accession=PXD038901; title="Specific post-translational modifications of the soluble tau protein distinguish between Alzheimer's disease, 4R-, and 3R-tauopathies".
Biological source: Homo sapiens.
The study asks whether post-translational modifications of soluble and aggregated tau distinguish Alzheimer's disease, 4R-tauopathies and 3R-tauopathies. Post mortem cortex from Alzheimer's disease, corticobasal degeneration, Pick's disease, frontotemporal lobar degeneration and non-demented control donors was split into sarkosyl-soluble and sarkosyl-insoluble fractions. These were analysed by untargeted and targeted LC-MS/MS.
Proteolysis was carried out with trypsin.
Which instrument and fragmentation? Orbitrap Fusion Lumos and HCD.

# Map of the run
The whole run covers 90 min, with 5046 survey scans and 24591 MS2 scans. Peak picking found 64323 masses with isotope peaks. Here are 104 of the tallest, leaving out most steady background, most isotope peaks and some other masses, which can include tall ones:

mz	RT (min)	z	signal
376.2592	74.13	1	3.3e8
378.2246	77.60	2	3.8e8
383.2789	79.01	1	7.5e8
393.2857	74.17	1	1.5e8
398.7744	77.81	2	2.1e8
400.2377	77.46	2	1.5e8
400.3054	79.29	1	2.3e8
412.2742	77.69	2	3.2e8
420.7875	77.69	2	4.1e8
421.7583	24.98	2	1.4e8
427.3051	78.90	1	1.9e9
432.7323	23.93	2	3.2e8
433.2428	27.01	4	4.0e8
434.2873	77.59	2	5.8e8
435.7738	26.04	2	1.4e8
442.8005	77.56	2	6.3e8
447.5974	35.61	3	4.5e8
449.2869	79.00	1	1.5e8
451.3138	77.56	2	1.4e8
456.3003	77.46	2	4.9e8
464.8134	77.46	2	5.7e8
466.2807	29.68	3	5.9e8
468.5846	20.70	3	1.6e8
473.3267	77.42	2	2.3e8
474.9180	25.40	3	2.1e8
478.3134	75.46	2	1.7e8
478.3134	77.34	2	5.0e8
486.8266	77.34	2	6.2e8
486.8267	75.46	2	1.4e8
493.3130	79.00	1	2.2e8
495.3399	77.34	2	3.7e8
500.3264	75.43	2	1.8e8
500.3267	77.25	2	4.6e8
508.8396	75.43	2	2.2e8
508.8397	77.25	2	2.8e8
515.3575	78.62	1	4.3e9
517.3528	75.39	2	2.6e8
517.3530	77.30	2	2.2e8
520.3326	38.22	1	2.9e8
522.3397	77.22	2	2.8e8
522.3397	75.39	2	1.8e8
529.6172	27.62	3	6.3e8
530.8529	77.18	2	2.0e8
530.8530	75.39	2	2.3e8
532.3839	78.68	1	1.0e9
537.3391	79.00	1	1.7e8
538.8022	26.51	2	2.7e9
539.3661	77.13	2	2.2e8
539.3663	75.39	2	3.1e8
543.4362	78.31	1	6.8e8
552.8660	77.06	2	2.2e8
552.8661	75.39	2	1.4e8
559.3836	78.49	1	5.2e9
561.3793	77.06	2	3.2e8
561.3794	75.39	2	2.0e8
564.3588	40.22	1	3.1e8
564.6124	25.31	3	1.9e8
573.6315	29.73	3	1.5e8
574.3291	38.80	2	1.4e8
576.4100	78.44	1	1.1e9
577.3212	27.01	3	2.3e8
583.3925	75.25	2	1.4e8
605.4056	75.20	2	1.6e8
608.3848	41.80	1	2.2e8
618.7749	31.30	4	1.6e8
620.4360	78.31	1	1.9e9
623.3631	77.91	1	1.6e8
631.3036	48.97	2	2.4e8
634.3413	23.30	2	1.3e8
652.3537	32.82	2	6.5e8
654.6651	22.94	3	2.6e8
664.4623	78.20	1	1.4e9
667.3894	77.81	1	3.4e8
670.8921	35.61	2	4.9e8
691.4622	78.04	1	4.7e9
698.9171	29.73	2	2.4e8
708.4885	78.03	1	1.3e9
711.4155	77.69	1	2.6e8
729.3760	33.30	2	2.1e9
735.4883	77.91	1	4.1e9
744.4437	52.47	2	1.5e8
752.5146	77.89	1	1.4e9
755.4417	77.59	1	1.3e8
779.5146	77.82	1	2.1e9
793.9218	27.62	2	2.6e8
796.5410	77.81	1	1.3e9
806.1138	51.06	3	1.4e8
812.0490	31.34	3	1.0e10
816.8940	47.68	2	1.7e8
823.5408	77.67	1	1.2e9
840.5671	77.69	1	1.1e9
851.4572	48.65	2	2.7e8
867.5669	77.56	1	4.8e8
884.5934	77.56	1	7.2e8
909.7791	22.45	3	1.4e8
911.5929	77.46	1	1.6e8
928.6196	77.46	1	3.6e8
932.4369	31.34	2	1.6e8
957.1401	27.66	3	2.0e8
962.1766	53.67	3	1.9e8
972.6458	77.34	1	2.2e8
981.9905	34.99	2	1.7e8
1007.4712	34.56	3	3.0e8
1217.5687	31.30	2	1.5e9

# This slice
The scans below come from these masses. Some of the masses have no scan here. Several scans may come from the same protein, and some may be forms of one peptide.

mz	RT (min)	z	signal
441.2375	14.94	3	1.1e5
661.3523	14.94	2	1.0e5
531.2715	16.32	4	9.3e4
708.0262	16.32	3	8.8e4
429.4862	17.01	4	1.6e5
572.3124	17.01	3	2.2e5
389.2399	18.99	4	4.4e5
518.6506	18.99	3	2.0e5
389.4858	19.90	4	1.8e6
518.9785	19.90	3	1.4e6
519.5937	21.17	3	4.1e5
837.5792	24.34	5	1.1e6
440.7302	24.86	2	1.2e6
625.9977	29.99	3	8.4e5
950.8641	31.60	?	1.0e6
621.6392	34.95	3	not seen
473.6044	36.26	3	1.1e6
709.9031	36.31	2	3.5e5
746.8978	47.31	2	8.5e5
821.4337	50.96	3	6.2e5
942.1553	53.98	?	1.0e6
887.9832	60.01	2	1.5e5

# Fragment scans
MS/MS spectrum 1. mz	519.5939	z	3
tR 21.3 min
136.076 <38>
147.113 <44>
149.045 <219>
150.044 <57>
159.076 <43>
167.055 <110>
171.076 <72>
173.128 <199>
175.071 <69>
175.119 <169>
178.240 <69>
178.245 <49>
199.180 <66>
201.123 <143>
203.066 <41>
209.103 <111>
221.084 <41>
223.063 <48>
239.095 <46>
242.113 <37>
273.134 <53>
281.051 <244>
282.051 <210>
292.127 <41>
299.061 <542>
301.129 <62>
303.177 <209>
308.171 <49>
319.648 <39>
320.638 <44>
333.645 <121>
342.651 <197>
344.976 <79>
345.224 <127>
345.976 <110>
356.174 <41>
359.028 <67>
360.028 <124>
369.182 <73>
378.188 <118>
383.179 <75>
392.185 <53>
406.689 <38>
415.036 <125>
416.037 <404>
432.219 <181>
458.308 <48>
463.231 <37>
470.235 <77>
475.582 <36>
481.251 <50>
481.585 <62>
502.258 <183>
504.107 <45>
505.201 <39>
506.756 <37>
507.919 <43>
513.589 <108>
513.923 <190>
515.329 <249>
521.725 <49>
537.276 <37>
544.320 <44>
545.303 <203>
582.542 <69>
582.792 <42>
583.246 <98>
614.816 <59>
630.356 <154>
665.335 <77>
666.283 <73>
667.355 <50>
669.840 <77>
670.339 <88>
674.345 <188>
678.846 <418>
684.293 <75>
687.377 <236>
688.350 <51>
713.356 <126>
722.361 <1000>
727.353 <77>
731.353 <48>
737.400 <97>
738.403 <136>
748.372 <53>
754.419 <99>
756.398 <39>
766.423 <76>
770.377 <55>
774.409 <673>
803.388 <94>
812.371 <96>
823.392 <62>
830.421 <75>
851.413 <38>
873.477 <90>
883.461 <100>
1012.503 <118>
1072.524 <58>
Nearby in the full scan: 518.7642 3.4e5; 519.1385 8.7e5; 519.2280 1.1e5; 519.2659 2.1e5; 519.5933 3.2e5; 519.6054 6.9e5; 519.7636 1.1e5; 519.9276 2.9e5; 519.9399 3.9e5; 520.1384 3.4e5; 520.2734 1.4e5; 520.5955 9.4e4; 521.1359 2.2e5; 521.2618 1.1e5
Peaks accounted for:
175.119 y1
345.224 y3
458.308 y4
515.329 y5
630.356 y6
687.377 y7
774.409 y8
873.477 y9
481.251 y14+++
203.066 b2
583.246 b5
292.127 b5++
684.293 b6
342.651 b6++
392.185 b7++
521.725 b10++
756.398 y8-H2O
666.283 b6-H2O
333.645 b6-H2O++
383.179 b7-H2O++
175.071 a2
513.589 precursor-H2O+++
481.585 y14+++ 13C
513.923 precursor-H2O+++ 13C
Proposed peptides:
* DSKDHTVSGN(+0.98)GLGIR, probability 99%

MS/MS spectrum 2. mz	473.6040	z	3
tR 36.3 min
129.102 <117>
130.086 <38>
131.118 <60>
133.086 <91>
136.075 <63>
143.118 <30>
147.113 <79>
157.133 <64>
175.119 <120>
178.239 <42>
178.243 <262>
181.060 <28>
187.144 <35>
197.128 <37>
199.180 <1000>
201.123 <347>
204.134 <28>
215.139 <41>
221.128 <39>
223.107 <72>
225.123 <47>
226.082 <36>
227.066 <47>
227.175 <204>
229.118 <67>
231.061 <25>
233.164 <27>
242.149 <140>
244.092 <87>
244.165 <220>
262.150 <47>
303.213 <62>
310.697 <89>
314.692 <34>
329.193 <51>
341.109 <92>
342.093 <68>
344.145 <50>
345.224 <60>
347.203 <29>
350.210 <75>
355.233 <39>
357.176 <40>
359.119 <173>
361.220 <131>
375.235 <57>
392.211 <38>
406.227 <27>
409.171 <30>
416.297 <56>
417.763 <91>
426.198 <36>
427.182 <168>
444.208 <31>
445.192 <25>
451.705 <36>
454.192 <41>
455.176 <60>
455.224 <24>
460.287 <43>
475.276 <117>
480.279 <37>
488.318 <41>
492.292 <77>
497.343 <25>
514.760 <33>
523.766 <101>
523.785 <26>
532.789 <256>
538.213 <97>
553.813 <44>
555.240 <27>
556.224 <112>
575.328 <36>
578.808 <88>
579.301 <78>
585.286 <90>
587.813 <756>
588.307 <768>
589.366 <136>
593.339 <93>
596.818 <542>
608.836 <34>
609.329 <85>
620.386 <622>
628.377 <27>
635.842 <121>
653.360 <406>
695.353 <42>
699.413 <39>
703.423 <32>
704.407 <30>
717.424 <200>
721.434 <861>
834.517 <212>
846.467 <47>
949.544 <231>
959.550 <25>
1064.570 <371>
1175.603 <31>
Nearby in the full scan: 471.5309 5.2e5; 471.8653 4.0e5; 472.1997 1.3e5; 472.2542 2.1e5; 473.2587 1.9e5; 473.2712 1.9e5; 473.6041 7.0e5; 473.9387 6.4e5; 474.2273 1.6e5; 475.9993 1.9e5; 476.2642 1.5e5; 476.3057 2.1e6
Peaks accounted for:
147.113 y1
303.213 y2
416.297 y3
620.386 y5
310.697 y5++
721.434 y6
361.220 y6++
834.517 y7
417.763 y7++
949.544 y8
475.276 y8++
1064.570 y9
532.789 y9++
596.818 y10++
653.360 y11++
227.175 b2
355.233 b3
585.286 b5
129.102 y1-H2O
130.086 y1-NH3
703.423 y6-H2O
704.407 y6-NH3
523.785 y9-H2O++
1175.603 y10-NH3
587.813 y10-H2O++
588.307 y10-NH3++
199.180 a2
187.144 int. IT-CO
197.128 int. IT-H2O
201.123 int. DI-CO
215.139 int. IT
229.118 int. DI
231.061 int. DD
242.149 int. LQ
244.092 int. QD
344.145 int. DDI
357.176 int. LQD
359.119 int. QDD
445.192 int. DDIT
Proposed peptides:
* LLQDDITFGLRK, probability 99%

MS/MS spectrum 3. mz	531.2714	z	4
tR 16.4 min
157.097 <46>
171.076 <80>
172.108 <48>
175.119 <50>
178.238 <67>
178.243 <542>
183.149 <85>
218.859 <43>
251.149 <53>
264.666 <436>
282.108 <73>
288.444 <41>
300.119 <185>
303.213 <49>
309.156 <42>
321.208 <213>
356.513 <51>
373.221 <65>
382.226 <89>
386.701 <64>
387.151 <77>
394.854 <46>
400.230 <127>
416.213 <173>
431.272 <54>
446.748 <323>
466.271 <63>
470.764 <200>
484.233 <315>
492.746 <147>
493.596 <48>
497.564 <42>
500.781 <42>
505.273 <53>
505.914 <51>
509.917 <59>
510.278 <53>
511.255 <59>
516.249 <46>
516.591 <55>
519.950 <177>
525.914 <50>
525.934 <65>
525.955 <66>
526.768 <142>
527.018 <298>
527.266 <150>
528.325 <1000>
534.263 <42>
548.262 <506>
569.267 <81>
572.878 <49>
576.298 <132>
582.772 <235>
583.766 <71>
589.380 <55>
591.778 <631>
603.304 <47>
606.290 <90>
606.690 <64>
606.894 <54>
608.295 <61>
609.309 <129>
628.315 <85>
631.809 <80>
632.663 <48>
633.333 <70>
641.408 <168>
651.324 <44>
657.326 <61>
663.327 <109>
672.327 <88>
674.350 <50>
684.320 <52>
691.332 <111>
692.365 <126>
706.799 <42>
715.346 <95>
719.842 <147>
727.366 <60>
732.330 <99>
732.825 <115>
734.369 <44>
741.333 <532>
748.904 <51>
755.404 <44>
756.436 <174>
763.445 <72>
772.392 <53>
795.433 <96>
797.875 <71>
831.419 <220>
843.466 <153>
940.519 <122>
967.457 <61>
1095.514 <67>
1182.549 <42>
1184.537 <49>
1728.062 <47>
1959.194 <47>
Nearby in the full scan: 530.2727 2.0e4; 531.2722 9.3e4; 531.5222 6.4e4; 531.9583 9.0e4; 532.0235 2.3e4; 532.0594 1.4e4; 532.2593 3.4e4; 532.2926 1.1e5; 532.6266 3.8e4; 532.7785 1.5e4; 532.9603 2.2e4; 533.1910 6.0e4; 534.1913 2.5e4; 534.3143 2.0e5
Peaks accounted for:
303.213 y2
431.272 y3
528.325 y4
264.666 y4++
641.408 y5
321.208 y5++
756.436 y6
843.466 y7
940.519 y8
470.764 y8++
534.263 y14+++
251.149 b2
967.457 b8
484.233 b8++
1095.514 b9
548.262 b9++
1182.549 b10
591.778 b10++
394.854 b10+++
741.333 b13++
797.875 b14++
505.273 y9-H2O++
582.772 b10-H2O++
732.330 b13-H2O++
732.825 b13-NH3++
526.768 precursor-H2O++++
527.018 precursor-NH3++++
282.108 int. PSD-H2O
300.119 int. PSD
387.151 int. SPSD
527.266 precursor-NH3++++ 13C
Proposed peptides:
* HLRDQSTEQSPSDLPQRK, probability 98%

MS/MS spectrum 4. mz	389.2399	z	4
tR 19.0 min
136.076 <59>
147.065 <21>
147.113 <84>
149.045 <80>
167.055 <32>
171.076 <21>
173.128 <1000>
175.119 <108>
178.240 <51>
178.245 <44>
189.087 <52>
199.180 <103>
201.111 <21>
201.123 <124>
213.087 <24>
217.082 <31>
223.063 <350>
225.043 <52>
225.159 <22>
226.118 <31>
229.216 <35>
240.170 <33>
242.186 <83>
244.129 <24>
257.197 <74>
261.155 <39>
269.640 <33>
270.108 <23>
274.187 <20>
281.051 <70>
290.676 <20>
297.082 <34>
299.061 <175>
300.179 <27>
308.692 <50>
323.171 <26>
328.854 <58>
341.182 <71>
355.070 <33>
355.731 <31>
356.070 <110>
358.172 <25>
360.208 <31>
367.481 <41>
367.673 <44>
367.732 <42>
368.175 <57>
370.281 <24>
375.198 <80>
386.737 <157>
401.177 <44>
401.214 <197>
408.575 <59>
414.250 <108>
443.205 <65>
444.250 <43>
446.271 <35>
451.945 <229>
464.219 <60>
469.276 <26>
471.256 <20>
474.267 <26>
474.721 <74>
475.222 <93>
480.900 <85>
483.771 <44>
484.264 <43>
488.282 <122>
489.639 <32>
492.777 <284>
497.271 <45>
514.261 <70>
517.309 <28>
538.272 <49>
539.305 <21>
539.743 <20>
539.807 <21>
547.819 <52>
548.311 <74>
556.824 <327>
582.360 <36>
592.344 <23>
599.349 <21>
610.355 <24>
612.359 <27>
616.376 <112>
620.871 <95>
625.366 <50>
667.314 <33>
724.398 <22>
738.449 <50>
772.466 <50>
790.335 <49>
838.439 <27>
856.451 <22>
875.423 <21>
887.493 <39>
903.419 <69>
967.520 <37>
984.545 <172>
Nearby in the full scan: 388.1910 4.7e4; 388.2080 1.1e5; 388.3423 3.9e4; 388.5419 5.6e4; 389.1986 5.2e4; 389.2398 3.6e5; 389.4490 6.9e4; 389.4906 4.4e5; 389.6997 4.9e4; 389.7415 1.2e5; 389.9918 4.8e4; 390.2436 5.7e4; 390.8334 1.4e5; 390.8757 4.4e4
Peaks accounted for:
147.113 y1
261.155 y2
375.198 y3
488.282 y4
616.376 y5
308.692 y5++
772.466 y7
386.737 y7++
887.493 y8
444.250 y8++
984.545 y9
492.777 y9++
328.854 y9+++
556.824 y10++
620.871 y11++
414.250 y11+++
451.945 y12+++
489.639 y13+++
367.481 y13++++
201.123 b2
244.129 y2-NH3
358.172 y3-NH3
471.256 y4-NH3
599.349 y5-NH3
300.179 y5-NH3++
967.520 y9-NH3
483.771 y9-H2O++
484.264 y9-NH3++
547.819 y10-H2O++
548.311 y10-NH3++
612.359 y11-NH3++
173.128 a2
213.087 int. PD
242.186 int. LK
257.197 int. KK
270.108 int. PDG
341.182 int. KPD
370.281 int. LKK
469.276 int. KKPD
497.271 int. PDGVK
610.355 int. PDGVKI
367.732 y13++++ 13C
Proposed peptides:
* SLLKKPDGVKINNK, probability 99%

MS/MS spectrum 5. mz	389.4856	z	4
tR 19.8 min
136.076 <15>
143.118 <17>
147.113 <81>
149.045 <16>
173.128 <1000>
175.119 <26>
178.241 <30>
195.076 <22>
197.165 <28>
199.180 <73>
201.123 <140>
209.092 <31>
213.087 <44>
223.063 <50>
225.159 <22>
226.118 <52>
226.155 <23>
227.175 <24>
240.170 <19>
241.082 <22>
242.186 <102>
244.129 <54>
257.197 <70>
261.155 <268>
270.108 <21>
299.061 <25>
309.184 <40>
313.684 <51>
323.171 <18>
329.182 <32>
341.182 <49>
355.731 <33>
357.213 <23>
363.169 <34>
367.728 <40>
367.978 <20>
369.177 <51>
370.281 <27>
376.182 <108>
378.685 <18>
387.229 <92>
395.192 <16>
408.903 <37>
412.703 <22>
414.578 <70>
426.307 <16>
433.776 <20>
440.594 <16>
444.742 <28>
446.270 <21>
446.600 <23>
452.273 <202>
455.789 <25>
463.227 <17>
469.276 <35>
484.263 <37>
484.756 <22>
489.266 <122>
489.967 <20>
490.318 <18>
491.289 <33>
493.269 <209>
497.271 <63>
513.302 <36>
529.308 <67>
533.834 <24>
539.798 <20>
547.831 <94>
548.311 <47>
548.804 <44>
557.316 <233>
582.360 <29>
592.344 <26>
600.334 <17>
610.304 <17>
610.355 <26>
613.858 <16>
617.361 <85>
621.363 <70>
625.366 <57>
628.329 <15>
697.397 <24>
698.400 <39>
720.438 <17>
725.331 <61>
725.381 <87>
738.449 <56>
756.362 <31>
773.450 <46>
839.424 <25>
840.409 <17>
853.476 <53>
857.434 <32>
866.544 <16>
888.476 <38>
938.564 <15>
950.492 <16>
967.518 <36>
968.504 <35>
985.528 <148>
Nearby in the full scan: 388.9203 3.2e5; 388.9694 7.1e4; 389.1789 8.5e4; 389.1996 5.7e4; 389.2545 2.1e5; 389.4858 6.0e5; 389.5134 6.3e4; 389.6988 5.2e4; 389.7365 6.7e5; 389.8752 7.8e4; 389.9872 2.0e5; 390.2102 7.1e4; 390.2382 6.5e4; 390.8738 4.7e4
Against scan 4, the neutral mass is about 0.98 Da heavier. Shared peaks include that scan's b2, y1 and y2. Shifted by that mass, divided by the ion's charge: scan 4's y3 to 376.182, y4 to 489.266, y5 to 617.361, y5++ to 309.184, y7 to 773.450.
Peaks accounted for:
147.113 y1
261.155 y2
376.182 y3
489.266 y4
617.361 y5
309.184 y5++
773.450 y7
387.229 y7++
888.476 y8
444.742 y8++
985.528 y9
493.269 y9++
329.182 y9+++
557.316 y10++
621.363 y11++
414.578 y11+++
452.273 y12+++
489.967 y13+++
367.728 y13++++
201.123 b2
938.564 b9
533.834 b10++
244.129 y2-NH3
600.334 y5-NH3
967.518 y9-H2O
968.504 y9-NH3
484.263 y9-H2O++
484.756 y9-NH3++
548.311 y10-H2O++
548.804 y10-NH3++
173.128 a2
199.180 int. LL-CO
213.087 int. PD
226.155 int. KP
227.175 int. LL
242.186 int. LK
257.197 int. KK
270.108 int. PDG
341.182 int. KPD
357.213 int. KIN(+0.98)
369.177 int. PDGV
370.281 int. LKK
469.276 int. KKPD
497.271 int. PDGVK
610.355 int. PDGVKI
367.978 y13++++ 13C
Proposed peptides:
* SLLKKPDGVKIN(+0.98)NK, probability 95%

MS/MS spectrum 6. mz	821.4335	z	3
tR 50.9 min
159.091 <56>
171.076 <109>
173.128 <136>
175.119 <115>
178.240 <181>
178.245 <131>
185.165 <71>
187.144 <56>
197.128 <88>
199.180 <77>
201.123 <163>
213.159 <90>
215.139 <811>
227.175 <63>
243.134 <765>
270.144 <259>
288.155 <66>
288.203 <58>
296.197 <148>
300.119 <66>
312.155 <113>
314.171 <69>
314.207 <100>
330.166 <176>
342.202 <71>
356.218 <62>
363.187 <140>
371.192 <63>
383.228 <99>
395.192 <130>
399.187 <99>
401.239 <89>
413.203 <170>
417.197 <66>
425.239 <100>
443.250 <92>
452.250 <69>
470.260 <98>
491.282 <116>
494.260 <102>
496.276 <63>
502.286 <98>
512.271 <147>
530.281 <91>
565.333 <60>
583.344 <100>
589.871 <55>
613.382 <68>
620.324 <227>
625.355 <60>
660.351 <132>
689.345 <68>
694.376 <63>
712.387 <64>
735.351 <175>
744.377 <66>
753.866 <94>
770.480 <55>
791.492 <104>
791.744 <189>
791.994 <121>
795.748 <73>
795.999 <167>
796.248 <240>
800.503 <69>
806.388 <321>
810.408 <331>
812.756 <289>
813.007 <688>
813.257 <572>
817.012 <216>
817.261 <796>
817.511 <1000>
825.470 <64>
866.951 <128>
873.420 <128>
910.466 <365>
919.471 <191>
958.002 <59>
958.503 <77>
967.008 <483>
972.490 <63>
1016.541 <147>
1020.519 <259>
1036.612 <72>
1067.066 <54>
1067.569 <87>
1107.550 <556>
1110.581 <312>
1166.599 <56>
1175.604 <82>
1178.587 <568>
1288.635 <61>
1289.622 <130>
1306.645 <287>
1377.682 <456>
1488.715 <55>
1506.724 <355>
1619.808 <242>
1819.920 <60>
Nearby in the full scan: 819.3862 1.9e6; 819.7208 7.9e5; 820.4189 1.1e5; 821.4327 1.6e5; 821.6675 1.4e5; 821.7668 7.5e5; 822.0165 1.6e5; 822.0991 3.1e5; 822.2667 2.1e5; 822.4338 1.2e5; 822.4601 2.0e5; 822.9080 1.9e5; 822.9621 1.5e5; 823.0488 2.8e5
Peaks accounted for:
363.187 y3
491.282 y4
620.324 y5
735.351 y6
806.388 y7
919.471 y8
1020.519 y9
1107.550 y10
1178.587 y11
1306.645 y12
1377.682 y13
689.345 y13++
1506.724 y14
753.866 y14++
1619.808 y15
810.408 y15++
866.951 y16++
1819.920 y17
910.466 y17++
967.008 y18++
1016.541 y19++
1067.066 y20++
1110.581 y21++
243.134 b2
330.166 b3
530.281 b5
1288.635 y12-H2O
1289.622 y12-NH3
1488.715 y14-H2O
958.002 y18-H2O++
958.503 y18-NH3++
1166.599 y22-NH3++
312.155 b3-H2O
413.203 b4-H2O
512.271 b5-H2O
625.355 b6-H2O
712.387 b7-H2O
825.470 b8-H2O
215.139 a2
502.286 a5
173.128 int. TV-CO
185.165 int. VL-CO
199.180 int. IL-CO
201.123 int. TV
213.159 int. VL
227.175 int. IL
270.144 int. STV-H2O
288.155 int. STV
296.197 int. TVL-H2O
314.171 int. LEA
314.207 int. TVL
356.218 int. ILE
401.239 int. STVL
417.197 int. ESTV
443.250 int. SILE
1067.569 y20++ 13C
Proposed peptides:
* LESTVLSILEAQASTLADEKSEK, probability 99%

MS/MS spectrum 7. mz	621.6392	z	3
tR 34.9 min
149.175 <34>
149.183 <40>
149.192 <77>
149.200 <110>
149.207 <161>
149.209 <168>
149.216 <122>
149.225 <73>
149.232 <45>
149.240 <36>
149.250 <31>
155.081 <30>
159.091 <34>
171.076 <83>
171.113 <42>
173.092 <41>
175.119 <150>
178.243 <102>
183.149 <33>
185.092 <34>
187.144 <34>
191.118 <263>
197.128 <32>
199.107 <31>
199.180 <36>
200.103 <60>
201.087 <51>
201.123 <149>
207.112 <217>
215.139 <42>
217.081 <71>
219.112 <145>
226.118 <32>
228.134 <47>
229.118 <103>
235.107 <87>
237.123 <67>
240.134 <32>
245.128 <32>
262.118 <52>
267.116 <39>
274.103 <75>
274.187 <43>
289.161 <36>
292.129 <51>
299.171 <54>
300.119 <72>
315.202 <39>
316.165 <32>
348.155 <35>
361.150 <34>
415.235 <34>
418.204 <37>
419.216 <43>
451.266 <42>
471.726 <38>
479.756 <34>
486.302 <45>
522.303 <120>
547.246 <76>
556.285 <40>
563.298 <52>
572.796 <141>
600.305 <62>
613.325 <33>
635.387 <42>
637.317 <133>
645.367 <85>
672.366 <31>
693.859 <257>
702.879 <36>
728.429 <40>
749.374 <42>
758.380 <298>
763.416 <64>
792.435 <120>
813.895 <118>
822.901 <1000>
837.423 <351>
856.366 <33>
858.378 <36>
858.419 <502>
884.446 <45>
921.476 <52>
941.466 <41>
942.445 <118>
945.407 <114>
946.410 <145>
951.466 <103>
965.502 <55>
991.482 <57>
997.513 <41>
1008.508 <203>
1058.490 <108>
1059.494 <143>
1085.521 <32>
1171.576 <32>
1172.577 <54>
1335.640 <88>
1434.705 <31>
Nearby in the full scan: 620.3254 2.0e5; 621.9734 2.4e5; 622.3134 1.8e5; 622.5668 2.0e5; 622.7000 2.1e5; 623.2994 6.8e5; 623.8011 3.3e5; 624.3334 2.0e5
Peaks accounted for:
175.119 y1
415.235 y6++
479.756 y7++
572.796 y8++
637.317 y9++
693.859 y10++
758.380 y11++
822.901 y12++
858.419 y13++
219.112 b2
348.155 b3
749.374 y11-H2O++
813.895 y12-H2O++
191.118 a2
159.091 immonium W
Proposed peptides:
* FAEELEWERQEIQR, probability 99%

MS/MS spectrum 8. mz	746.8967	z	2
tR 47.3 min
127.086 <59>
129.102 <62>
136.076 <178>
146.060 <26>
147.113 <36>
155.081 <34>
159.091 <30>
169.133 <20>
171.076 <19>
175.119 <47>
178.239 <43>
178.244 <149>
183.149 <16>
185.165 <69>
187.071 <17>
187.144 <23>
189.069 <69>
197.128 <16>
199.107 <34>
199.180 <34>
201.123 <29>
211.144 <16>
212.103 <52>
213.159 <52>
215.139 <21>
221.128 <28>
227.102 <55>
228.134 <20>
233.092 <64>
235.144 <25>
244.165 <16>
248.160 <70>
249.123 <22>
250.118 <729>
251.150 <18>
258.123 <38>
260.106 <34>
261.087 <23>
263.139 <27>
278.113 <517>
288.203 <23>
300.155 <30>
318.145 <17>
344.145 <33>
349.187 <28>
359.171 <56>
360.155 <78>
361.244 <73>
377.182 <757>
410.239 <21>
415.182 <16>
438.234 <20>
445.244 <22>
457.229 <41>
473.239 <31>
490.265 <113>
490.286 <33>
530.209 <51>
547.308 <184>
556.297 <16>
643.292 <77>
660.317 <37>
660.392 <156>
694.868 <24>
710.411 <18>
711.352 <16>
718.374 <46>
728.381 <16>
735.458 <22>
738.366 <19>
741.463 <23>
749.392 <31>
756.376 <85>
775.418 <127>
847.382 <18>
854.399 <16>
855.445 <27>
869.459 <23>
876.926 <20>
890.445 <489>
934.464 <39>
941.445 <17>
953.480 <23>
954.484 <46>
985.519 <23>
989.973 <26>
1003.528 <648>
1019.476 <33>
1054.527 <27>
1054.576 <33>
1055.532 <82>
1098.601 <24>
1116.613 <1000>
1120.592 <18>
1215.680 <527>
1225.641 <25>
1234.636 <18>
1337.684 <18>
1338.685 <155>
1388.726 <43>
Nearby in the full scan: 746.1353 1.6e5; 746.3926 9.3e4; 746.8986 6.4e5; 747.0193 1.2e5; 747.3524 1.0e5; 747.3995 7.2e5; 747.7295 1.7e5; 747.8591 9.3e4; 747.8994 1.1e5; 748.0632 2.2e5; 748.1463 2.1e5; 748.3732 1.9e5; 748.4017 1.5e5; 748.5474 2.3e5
Peaks accounted for:
147.113 y1
248.160 y2
361.244 y3
490.286 y4
547.308 y5
660.392 y6
775.418 y7
890.445 y8
1116.613 y10
1215.680 y11
278.113 b2
377.182 b3
490.265 b4
718.374 b6
129.102 y1-H2O
985.519 y9-H2O
1098.601 y10-H2O
260.106 b2-H2O
261.087 b2-NH3
359.171 b3-H2O
360.155 b3-NH3
473.239 b4-NH3
250.118 a2
349.187 a3
185.165 int. VL-CO
187.071 int. GE
187.144 int. IT-CO
197.128 int. IT-H2O
213.159 int. VL
215.139 int. IT
235.144 int. YV-CO
263.139 int. YV
300.155 int. IGE
344.145 int. IDD
415.182 int. DIGE
457.229 int. LIDD
136.076 immonium Y
Proposed peptides:
* NYVLIDDIGEITK, probability 99%

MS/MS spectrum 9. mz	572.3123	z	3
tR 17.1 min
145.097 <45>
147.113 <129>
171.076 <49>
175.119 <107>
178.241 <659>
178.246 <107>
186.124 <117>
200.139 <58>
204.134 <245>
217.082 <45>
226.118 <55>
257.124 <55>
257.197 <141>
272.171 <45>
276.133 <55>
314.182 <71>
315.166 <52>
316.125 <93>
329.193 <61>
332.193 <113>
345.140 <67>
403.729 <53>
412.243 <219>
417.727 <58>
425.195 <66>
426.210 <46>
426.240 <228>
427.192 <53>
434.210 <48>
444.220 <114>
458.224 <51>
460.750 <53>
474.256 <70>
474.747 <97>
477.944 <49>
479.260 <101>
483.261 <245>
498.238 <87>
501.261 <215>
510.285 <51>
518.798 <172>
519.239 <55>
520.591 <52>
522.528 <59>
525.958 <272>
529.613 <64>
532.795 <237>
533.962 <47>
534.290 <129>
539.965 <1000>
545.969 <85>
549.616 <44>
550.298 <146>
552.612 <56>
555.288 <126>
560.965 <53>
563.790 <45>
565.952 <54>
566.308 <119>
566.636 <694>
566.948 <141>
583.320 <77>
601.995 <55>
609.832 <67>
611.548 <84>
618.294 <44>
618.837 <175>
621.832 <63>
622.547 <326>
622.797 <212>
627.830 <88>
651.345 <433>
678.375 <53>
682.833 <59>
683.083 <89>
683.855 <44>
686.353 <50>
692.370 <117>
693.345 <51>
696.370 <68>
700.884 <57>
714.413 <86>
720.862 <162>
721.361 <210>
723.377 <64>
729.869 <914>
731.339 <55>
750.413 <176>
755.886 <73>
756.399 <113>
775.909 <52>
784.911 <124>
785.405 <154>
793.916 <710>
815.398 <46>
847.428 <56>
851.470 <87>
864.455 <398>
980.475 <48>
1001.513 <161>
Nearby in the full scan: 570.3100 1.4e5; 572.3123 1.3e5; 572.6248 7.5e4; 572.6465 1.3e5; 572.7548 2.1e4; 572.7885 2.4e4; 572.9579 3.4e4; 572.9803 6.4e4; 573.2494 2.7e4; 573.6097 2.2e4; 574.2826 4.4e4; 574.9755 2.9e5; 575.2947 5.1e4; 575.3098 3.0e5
Peaks accounted for:
147.113 y1
204.134 y2
332.193 y3
479.260 y4
550.298 y5
651.345 y6
750.413 y7
864.455 y8
1001.513 y9
501.261 y9++
621.832 y11++
686.353 y12++
729.869 y13++
793.916 y14++
529.613 y14+++
257.197 b2
714.413 b6
851.470 b7
426.240 b7++
483.261 b8++
532.795 b9++
583.320 b10++
618.837 b11++
692.370 b12++
756.399 b13++
784.911 b14++
186.124 y2-H2O
314.182 y3-H2O
315.166 y3-NH3
847.428 y8-NH3
720.862 y13-H2O++
721.361 y13-NH3++
785.405 y14-NH3++
417.727 b7-NH3++
474.256 b8-H2O++
474.747 b8-NH3++
609.832 b11-H2O++
683.855 b12-NH3++
775.909 b14-H2O++
566.308 precursor-H2O+++
566.636 precursor-NH3+++
217.082 int. SE
276.133 int. FQ
345.140 int. SEQ
458.224 int. SEQL
Proposed peptides:
* KKSEQLHNVTAFQGK, probability 99%

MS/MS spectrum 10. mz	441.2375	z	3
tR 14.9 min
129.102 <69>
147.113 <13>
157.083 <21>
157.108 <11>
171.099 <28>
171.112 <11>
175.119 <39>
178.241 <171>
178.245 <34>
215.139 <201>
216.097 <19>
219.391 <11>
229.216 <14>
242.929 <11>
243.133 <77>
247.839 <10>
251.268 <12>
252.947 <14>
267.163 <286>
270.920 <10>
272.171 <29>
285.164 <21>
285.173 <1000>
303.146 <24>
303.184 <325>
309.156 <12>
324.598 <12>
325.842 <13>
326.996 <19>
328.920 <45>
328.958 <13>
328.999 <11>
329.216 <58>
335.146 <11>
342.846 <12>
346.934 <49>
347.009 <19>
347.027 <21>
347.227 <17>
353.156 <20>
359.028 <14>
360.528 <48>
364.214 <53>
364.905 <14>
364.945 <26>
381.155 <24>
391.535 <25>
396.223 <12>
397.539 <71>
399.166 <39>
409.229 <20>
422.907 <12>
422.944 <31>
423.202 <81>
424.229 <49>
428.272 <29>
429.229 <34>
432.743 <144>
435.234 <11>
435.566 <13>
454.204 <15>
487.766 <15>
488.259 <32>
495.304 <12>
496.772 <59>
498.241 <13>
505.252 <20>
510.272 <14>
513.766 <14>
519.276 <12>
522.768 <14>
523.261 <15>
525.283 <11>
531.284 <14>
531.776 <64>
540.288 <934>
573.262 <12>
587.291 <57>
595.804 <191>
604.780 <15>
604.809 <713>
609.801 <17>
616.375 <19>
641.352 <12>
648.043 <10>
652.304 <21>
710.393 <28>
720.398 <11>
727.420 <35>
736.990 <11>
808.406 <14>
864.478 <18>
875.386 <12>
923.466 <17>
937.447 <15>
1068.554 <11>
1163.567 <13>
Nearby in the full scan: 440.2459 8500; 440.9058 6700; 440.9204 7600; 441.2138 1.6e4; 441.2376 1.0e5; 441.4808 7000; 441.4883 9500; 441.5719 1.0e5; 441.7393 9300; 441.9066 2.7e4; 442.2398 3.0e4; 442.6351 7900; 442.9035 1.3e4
Peaks accounted for:
175.119 y1
272.171 y2
428.272 y3
727.420 y6
364.214 y6++
864.478 y7
432.743 y7++
496.772 y8++
540.288 y9++
360.528 y9+++
604.809 y10++
243.133 b2
652.304 b6
157.108 y1-H2O
710.393 y6-NH3
424.229 y7-NH3++
487.766 y8-H2O++
488.259 y8-NH3++
531.284 y9-H2O++
531.776 y9-NH3++
595.804 y10-H2O++
215.139 a2
435.234 precursor-H2O+++
171.112 int. GI
216.097 int. SQ
335.146 int. SQH-H2O
353.156 int. SQH
435.566 precursor-H2O+++ 13C
Proposed peptides:
* IESQHGIERPR, probability 99%

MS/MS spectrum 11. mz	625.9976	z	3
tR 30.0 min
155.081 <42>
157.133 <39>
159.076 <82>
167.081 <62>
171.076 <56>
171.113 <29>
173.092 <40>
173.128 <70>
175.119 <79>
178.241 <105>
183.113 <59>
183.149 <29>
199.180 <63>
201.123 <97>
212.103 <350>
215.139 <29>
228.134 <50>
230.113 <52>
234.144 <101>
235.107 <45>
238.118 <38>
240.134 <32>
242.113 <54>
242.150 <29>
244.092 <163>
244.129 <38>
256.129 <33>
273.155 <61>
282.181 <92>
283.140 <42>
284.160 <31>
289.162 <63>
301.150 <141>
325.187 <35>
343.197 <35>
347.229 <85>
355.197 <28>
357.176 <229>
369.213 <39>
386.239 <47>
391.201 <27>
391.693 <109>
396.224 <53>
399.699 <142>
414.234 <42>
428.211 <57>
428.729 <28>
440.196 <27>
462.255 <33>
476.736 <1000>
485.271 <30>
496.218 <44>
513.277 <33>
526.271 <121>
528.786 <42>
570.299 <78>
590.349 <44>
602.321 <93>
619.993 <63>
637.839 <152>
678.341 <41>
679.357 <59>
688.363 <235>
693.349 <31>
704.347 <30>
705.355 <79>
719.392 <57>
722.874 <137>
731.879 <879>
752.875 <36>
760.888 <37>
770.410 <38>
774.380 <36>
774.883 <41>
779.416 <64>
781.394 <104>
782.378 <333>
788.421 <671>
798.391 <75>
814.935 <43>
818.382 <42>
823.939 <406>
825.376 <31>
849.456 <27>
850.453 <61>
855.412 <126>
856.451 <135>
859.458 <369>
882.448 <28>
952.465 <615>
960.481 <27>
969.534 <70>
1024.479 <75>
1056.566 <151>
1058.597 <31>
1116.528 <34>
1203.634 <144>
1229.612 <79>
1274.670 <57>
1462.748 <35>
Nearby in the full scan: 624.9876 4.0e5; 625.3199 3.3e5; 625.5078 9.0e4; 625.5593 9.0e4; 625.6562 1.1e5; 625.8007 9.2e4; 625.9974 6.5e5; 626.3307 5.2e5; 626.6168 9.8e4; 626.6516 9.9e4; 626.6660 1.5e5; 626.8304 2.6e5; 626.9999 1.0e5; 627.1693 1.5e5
Peaks accounted for:
234.144 y2
347.229 y3
462.255 y4
590.349 y5
719.392 y6
856.451 y7
428.729 y7++
969.534 y8
485.271 y8++
1056.566 y9
528.786 y9++
1203.634 y10
1274.670 y11
637.839 y11++
688.363 y12++
1462.748 y13
731.879 y13++
788.421 y14++
823.939 y15++
859.458 y16++
159.076 b2
230.113 b3
301.150 b4
414.234 b5
679.357 y12-H2O++
722.874 y13-H2O++
779.416 y14-H2O++
814.935 y15-H2O++
850.453 y16-H2O++
212.103 b3-H2O
283.140 b4-H2O
396.224 b5-H2O
570.299 b12-H2O++
273.155 a4
386.239 a5
619.993 precursor-H2O+++
155.081 int. TA-H2O
173.092 int. TA
173.128 int. LS-CO
183.113 int. LS-H2O
201.123 int. LS
235.107 int. FS
244.129 int. KD
343.197 int. AALS
Proposed peptides:
* GTAALSTAFSLHEKDLSK, probability 99%

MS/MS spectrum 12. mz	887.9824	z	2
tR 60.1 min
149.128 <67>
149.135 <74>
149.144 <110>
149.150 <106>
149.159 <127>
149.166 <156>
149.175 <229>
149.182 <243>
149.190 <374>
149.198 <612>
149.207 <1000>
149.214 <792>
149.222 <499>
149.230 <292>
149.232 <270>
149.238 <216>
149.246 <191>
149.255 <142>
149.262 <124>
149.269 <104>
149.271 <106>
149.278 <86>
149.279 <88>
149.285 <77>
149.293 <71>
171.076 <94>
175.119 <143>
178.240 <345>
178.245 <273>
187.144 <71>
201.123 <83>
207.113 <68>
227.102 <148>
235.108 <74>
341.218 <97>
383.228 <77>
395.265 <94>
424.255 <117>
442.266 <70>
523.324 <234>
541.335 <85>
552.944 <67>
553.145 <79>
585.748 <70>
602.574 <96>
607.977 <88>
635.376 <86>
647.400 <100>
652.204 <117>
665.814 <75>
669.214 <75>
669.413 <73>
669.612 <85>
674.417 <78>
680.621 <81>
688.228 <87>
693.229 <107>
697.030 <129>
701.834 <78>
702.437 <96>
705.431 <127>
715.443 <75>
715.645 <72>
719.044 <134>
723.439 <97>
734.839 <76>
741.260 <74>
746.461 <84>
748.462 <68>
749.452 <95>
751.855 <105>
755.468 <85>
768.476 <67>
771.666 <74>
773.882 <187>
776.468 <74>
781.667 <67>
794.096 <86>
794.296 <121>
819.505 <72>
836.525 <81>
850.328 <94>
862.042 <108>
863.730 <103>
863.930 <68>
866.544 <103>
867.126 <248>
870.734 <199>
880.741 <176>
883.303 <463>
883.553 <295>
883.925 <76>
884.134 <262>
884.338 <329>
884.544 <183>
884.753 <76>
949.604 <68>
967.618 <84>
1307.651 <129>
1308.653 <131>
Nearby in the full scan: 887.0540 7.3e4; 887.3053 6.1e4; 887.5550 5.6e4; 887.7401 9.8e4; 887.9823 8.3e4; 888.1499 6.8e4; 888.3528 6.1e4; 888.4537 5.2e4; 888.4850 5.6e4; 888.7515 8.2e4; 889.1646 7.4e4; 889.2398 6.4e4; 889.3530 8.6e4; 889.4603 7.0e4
Peaks accounted for:
341.218 b3
442.266 b4
541.335 b5
967.618 b9
227.102 y2-H2O
424.255 b4-H2O
523.324 b5-H2O
723.439 b7-H2O
836.525 b8-H2O
949.604 b9-H2O
Proposed peptides:
* VLQTVLSLIQNSFSEP, probability 90%

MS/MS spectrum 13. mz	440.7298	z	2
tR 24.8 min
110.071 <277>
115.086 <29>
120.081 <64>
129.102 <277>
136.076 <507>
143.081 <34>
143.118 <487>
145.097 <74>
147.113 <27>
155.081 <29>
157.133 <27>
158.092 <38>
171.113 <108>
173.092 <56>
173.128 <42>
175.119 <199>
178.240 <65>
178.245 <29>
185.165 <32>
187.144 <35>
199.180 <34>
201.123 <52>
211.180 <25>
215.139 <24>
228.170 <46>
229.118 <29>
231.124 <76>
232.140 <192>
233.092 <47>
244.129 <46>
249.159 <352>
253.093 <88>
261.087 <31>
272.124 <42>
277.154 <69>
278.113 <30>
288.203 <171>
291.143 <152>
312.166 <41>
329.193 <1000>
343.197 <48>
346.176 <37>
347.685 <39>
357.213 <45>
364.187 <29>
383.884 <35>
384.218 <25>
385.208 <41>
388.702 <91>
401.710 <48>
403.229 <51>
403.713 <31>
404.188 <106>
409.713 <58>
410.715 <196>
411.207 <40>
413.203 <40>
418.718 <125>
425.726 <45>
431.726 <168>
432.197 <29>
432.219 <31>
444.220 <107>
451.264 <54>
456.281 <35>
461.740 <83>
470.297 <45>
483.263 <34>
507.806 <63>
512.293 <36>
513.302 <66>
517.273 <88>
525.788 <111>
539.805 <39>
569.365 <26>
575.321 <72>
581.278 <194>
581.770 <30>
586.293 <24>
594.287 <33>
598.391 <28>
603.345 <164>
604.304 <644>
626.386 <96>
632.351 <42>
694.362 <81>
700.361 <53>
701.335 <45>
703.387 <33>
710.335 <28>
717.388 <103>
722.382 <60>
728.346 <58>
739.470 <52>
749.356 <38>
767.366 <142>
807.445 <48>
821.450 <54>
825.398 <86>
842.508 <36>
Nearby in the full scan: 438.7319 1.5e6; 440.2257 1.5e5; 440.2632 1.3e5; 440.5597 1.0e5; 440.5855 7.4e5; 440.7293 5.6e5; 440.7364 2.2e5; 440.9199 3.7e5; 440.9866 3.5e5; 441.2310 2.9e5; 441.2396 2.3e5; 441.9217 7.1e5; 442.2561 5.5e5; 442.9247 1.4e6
Peaks accounted for:
175.119 y1
288.203 y2
403.229 y3
603.345 y5
717.388 y6
278.113 b2
158.092 y1-NH3
700.361 y6-NH3
261.087 b2-NH3
431.726 precursor-H2O++
432.219 precursor-NH3++
136.076 immonium Y
Proposed peptides:
* YNSLDLR, probability 90%
Likely co-fragmented peptide: GIVKDIIHDPGR, charge 3, m/z 440.59; its peaks: b2 171.113, y2 232.140, y3 329.193, y4 444.220, b5 513.302, y5 581.278, b6 626.386, y6 694.362, b7 739.470, y7 807.445

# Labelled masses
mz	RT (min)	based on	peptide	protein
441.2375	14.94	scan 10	IESQHGIERPR	PCLO
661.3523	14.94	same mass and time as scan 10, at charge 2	IESQHGIERPR	PCLO
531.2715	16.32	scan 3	HLRDQSTEQSPSDLPQRK	VCPIP1
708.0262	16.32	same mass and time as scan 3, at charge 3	HLRDQSTEQSPSDLPQRK	VCPIP1
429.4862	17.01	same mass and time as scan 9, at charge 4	KKSEQLHNVTAFQGK	VCPIP1
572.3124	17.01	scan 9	KKSEQLHNVTAFQGK	VCPIP1
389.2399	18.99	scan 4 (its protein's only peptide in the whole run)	SLLKKPDGVKINNK	CAMK2D (rests on one peptide)
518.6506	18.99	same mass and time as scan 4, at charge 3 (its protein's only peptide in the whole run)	SLLKKPDGVKINNK	CAMK2D (rests on one peptide)
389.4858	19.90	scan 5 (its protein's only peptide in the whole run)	SLLKKPDGVKIN(+0.98)NK	CAMK2D (rests on one peptide)
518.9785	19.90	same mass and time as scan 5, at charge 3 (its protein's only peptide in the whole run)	SLLKKPDGVKIN(+0.98)NK	CAMK2D (rests on one peptide)
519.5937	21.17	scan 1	DSKDHTVSGN(+0.98)GLGIR	PCLO
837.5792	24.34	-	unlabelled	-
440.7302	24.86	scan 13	YNSLDLR	PCLO
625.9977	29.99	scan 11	GTAALSTAFSLHEKDLSK	PCLO
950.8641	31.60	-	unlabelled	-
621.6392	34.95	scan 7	FAEELEWERQEIQR	PCLO
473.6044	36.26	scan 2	LLQDDITFGLRK	PCLO
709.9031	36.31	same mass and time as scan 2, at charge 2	LLQDDITFGLRK	PCLO
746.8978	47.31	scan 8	NYVLIDDIGEITK	PCLO
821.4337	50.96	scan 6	LESTVLSILEAQASTLADEKSEK	PCLO
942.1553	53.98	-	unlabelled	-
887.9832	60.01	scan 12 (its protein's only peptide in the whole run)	VLQTVLSLIQNSFSEP	CMPK2 (rests on one peptide)

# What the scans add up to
- Scans 1, 2, 6, 7, 8, 10, 11 and 13: 8 peptides of Protein piccolo (PCLO, Q9Y6V0). These scans cover residues 1412-1434, 3231-3244, 3847-3857, 4006-4012, 4045-4075, 4236-4247 and 4502-4516 of its 5142 residues.
- Scans 3 and 9: 2 peptides of Deubiquitinating protein VCPIP1 (VCPIP1, Q96JH7). These scans cover residues 1014-1028 and 1123-1140 of its 1222 residues.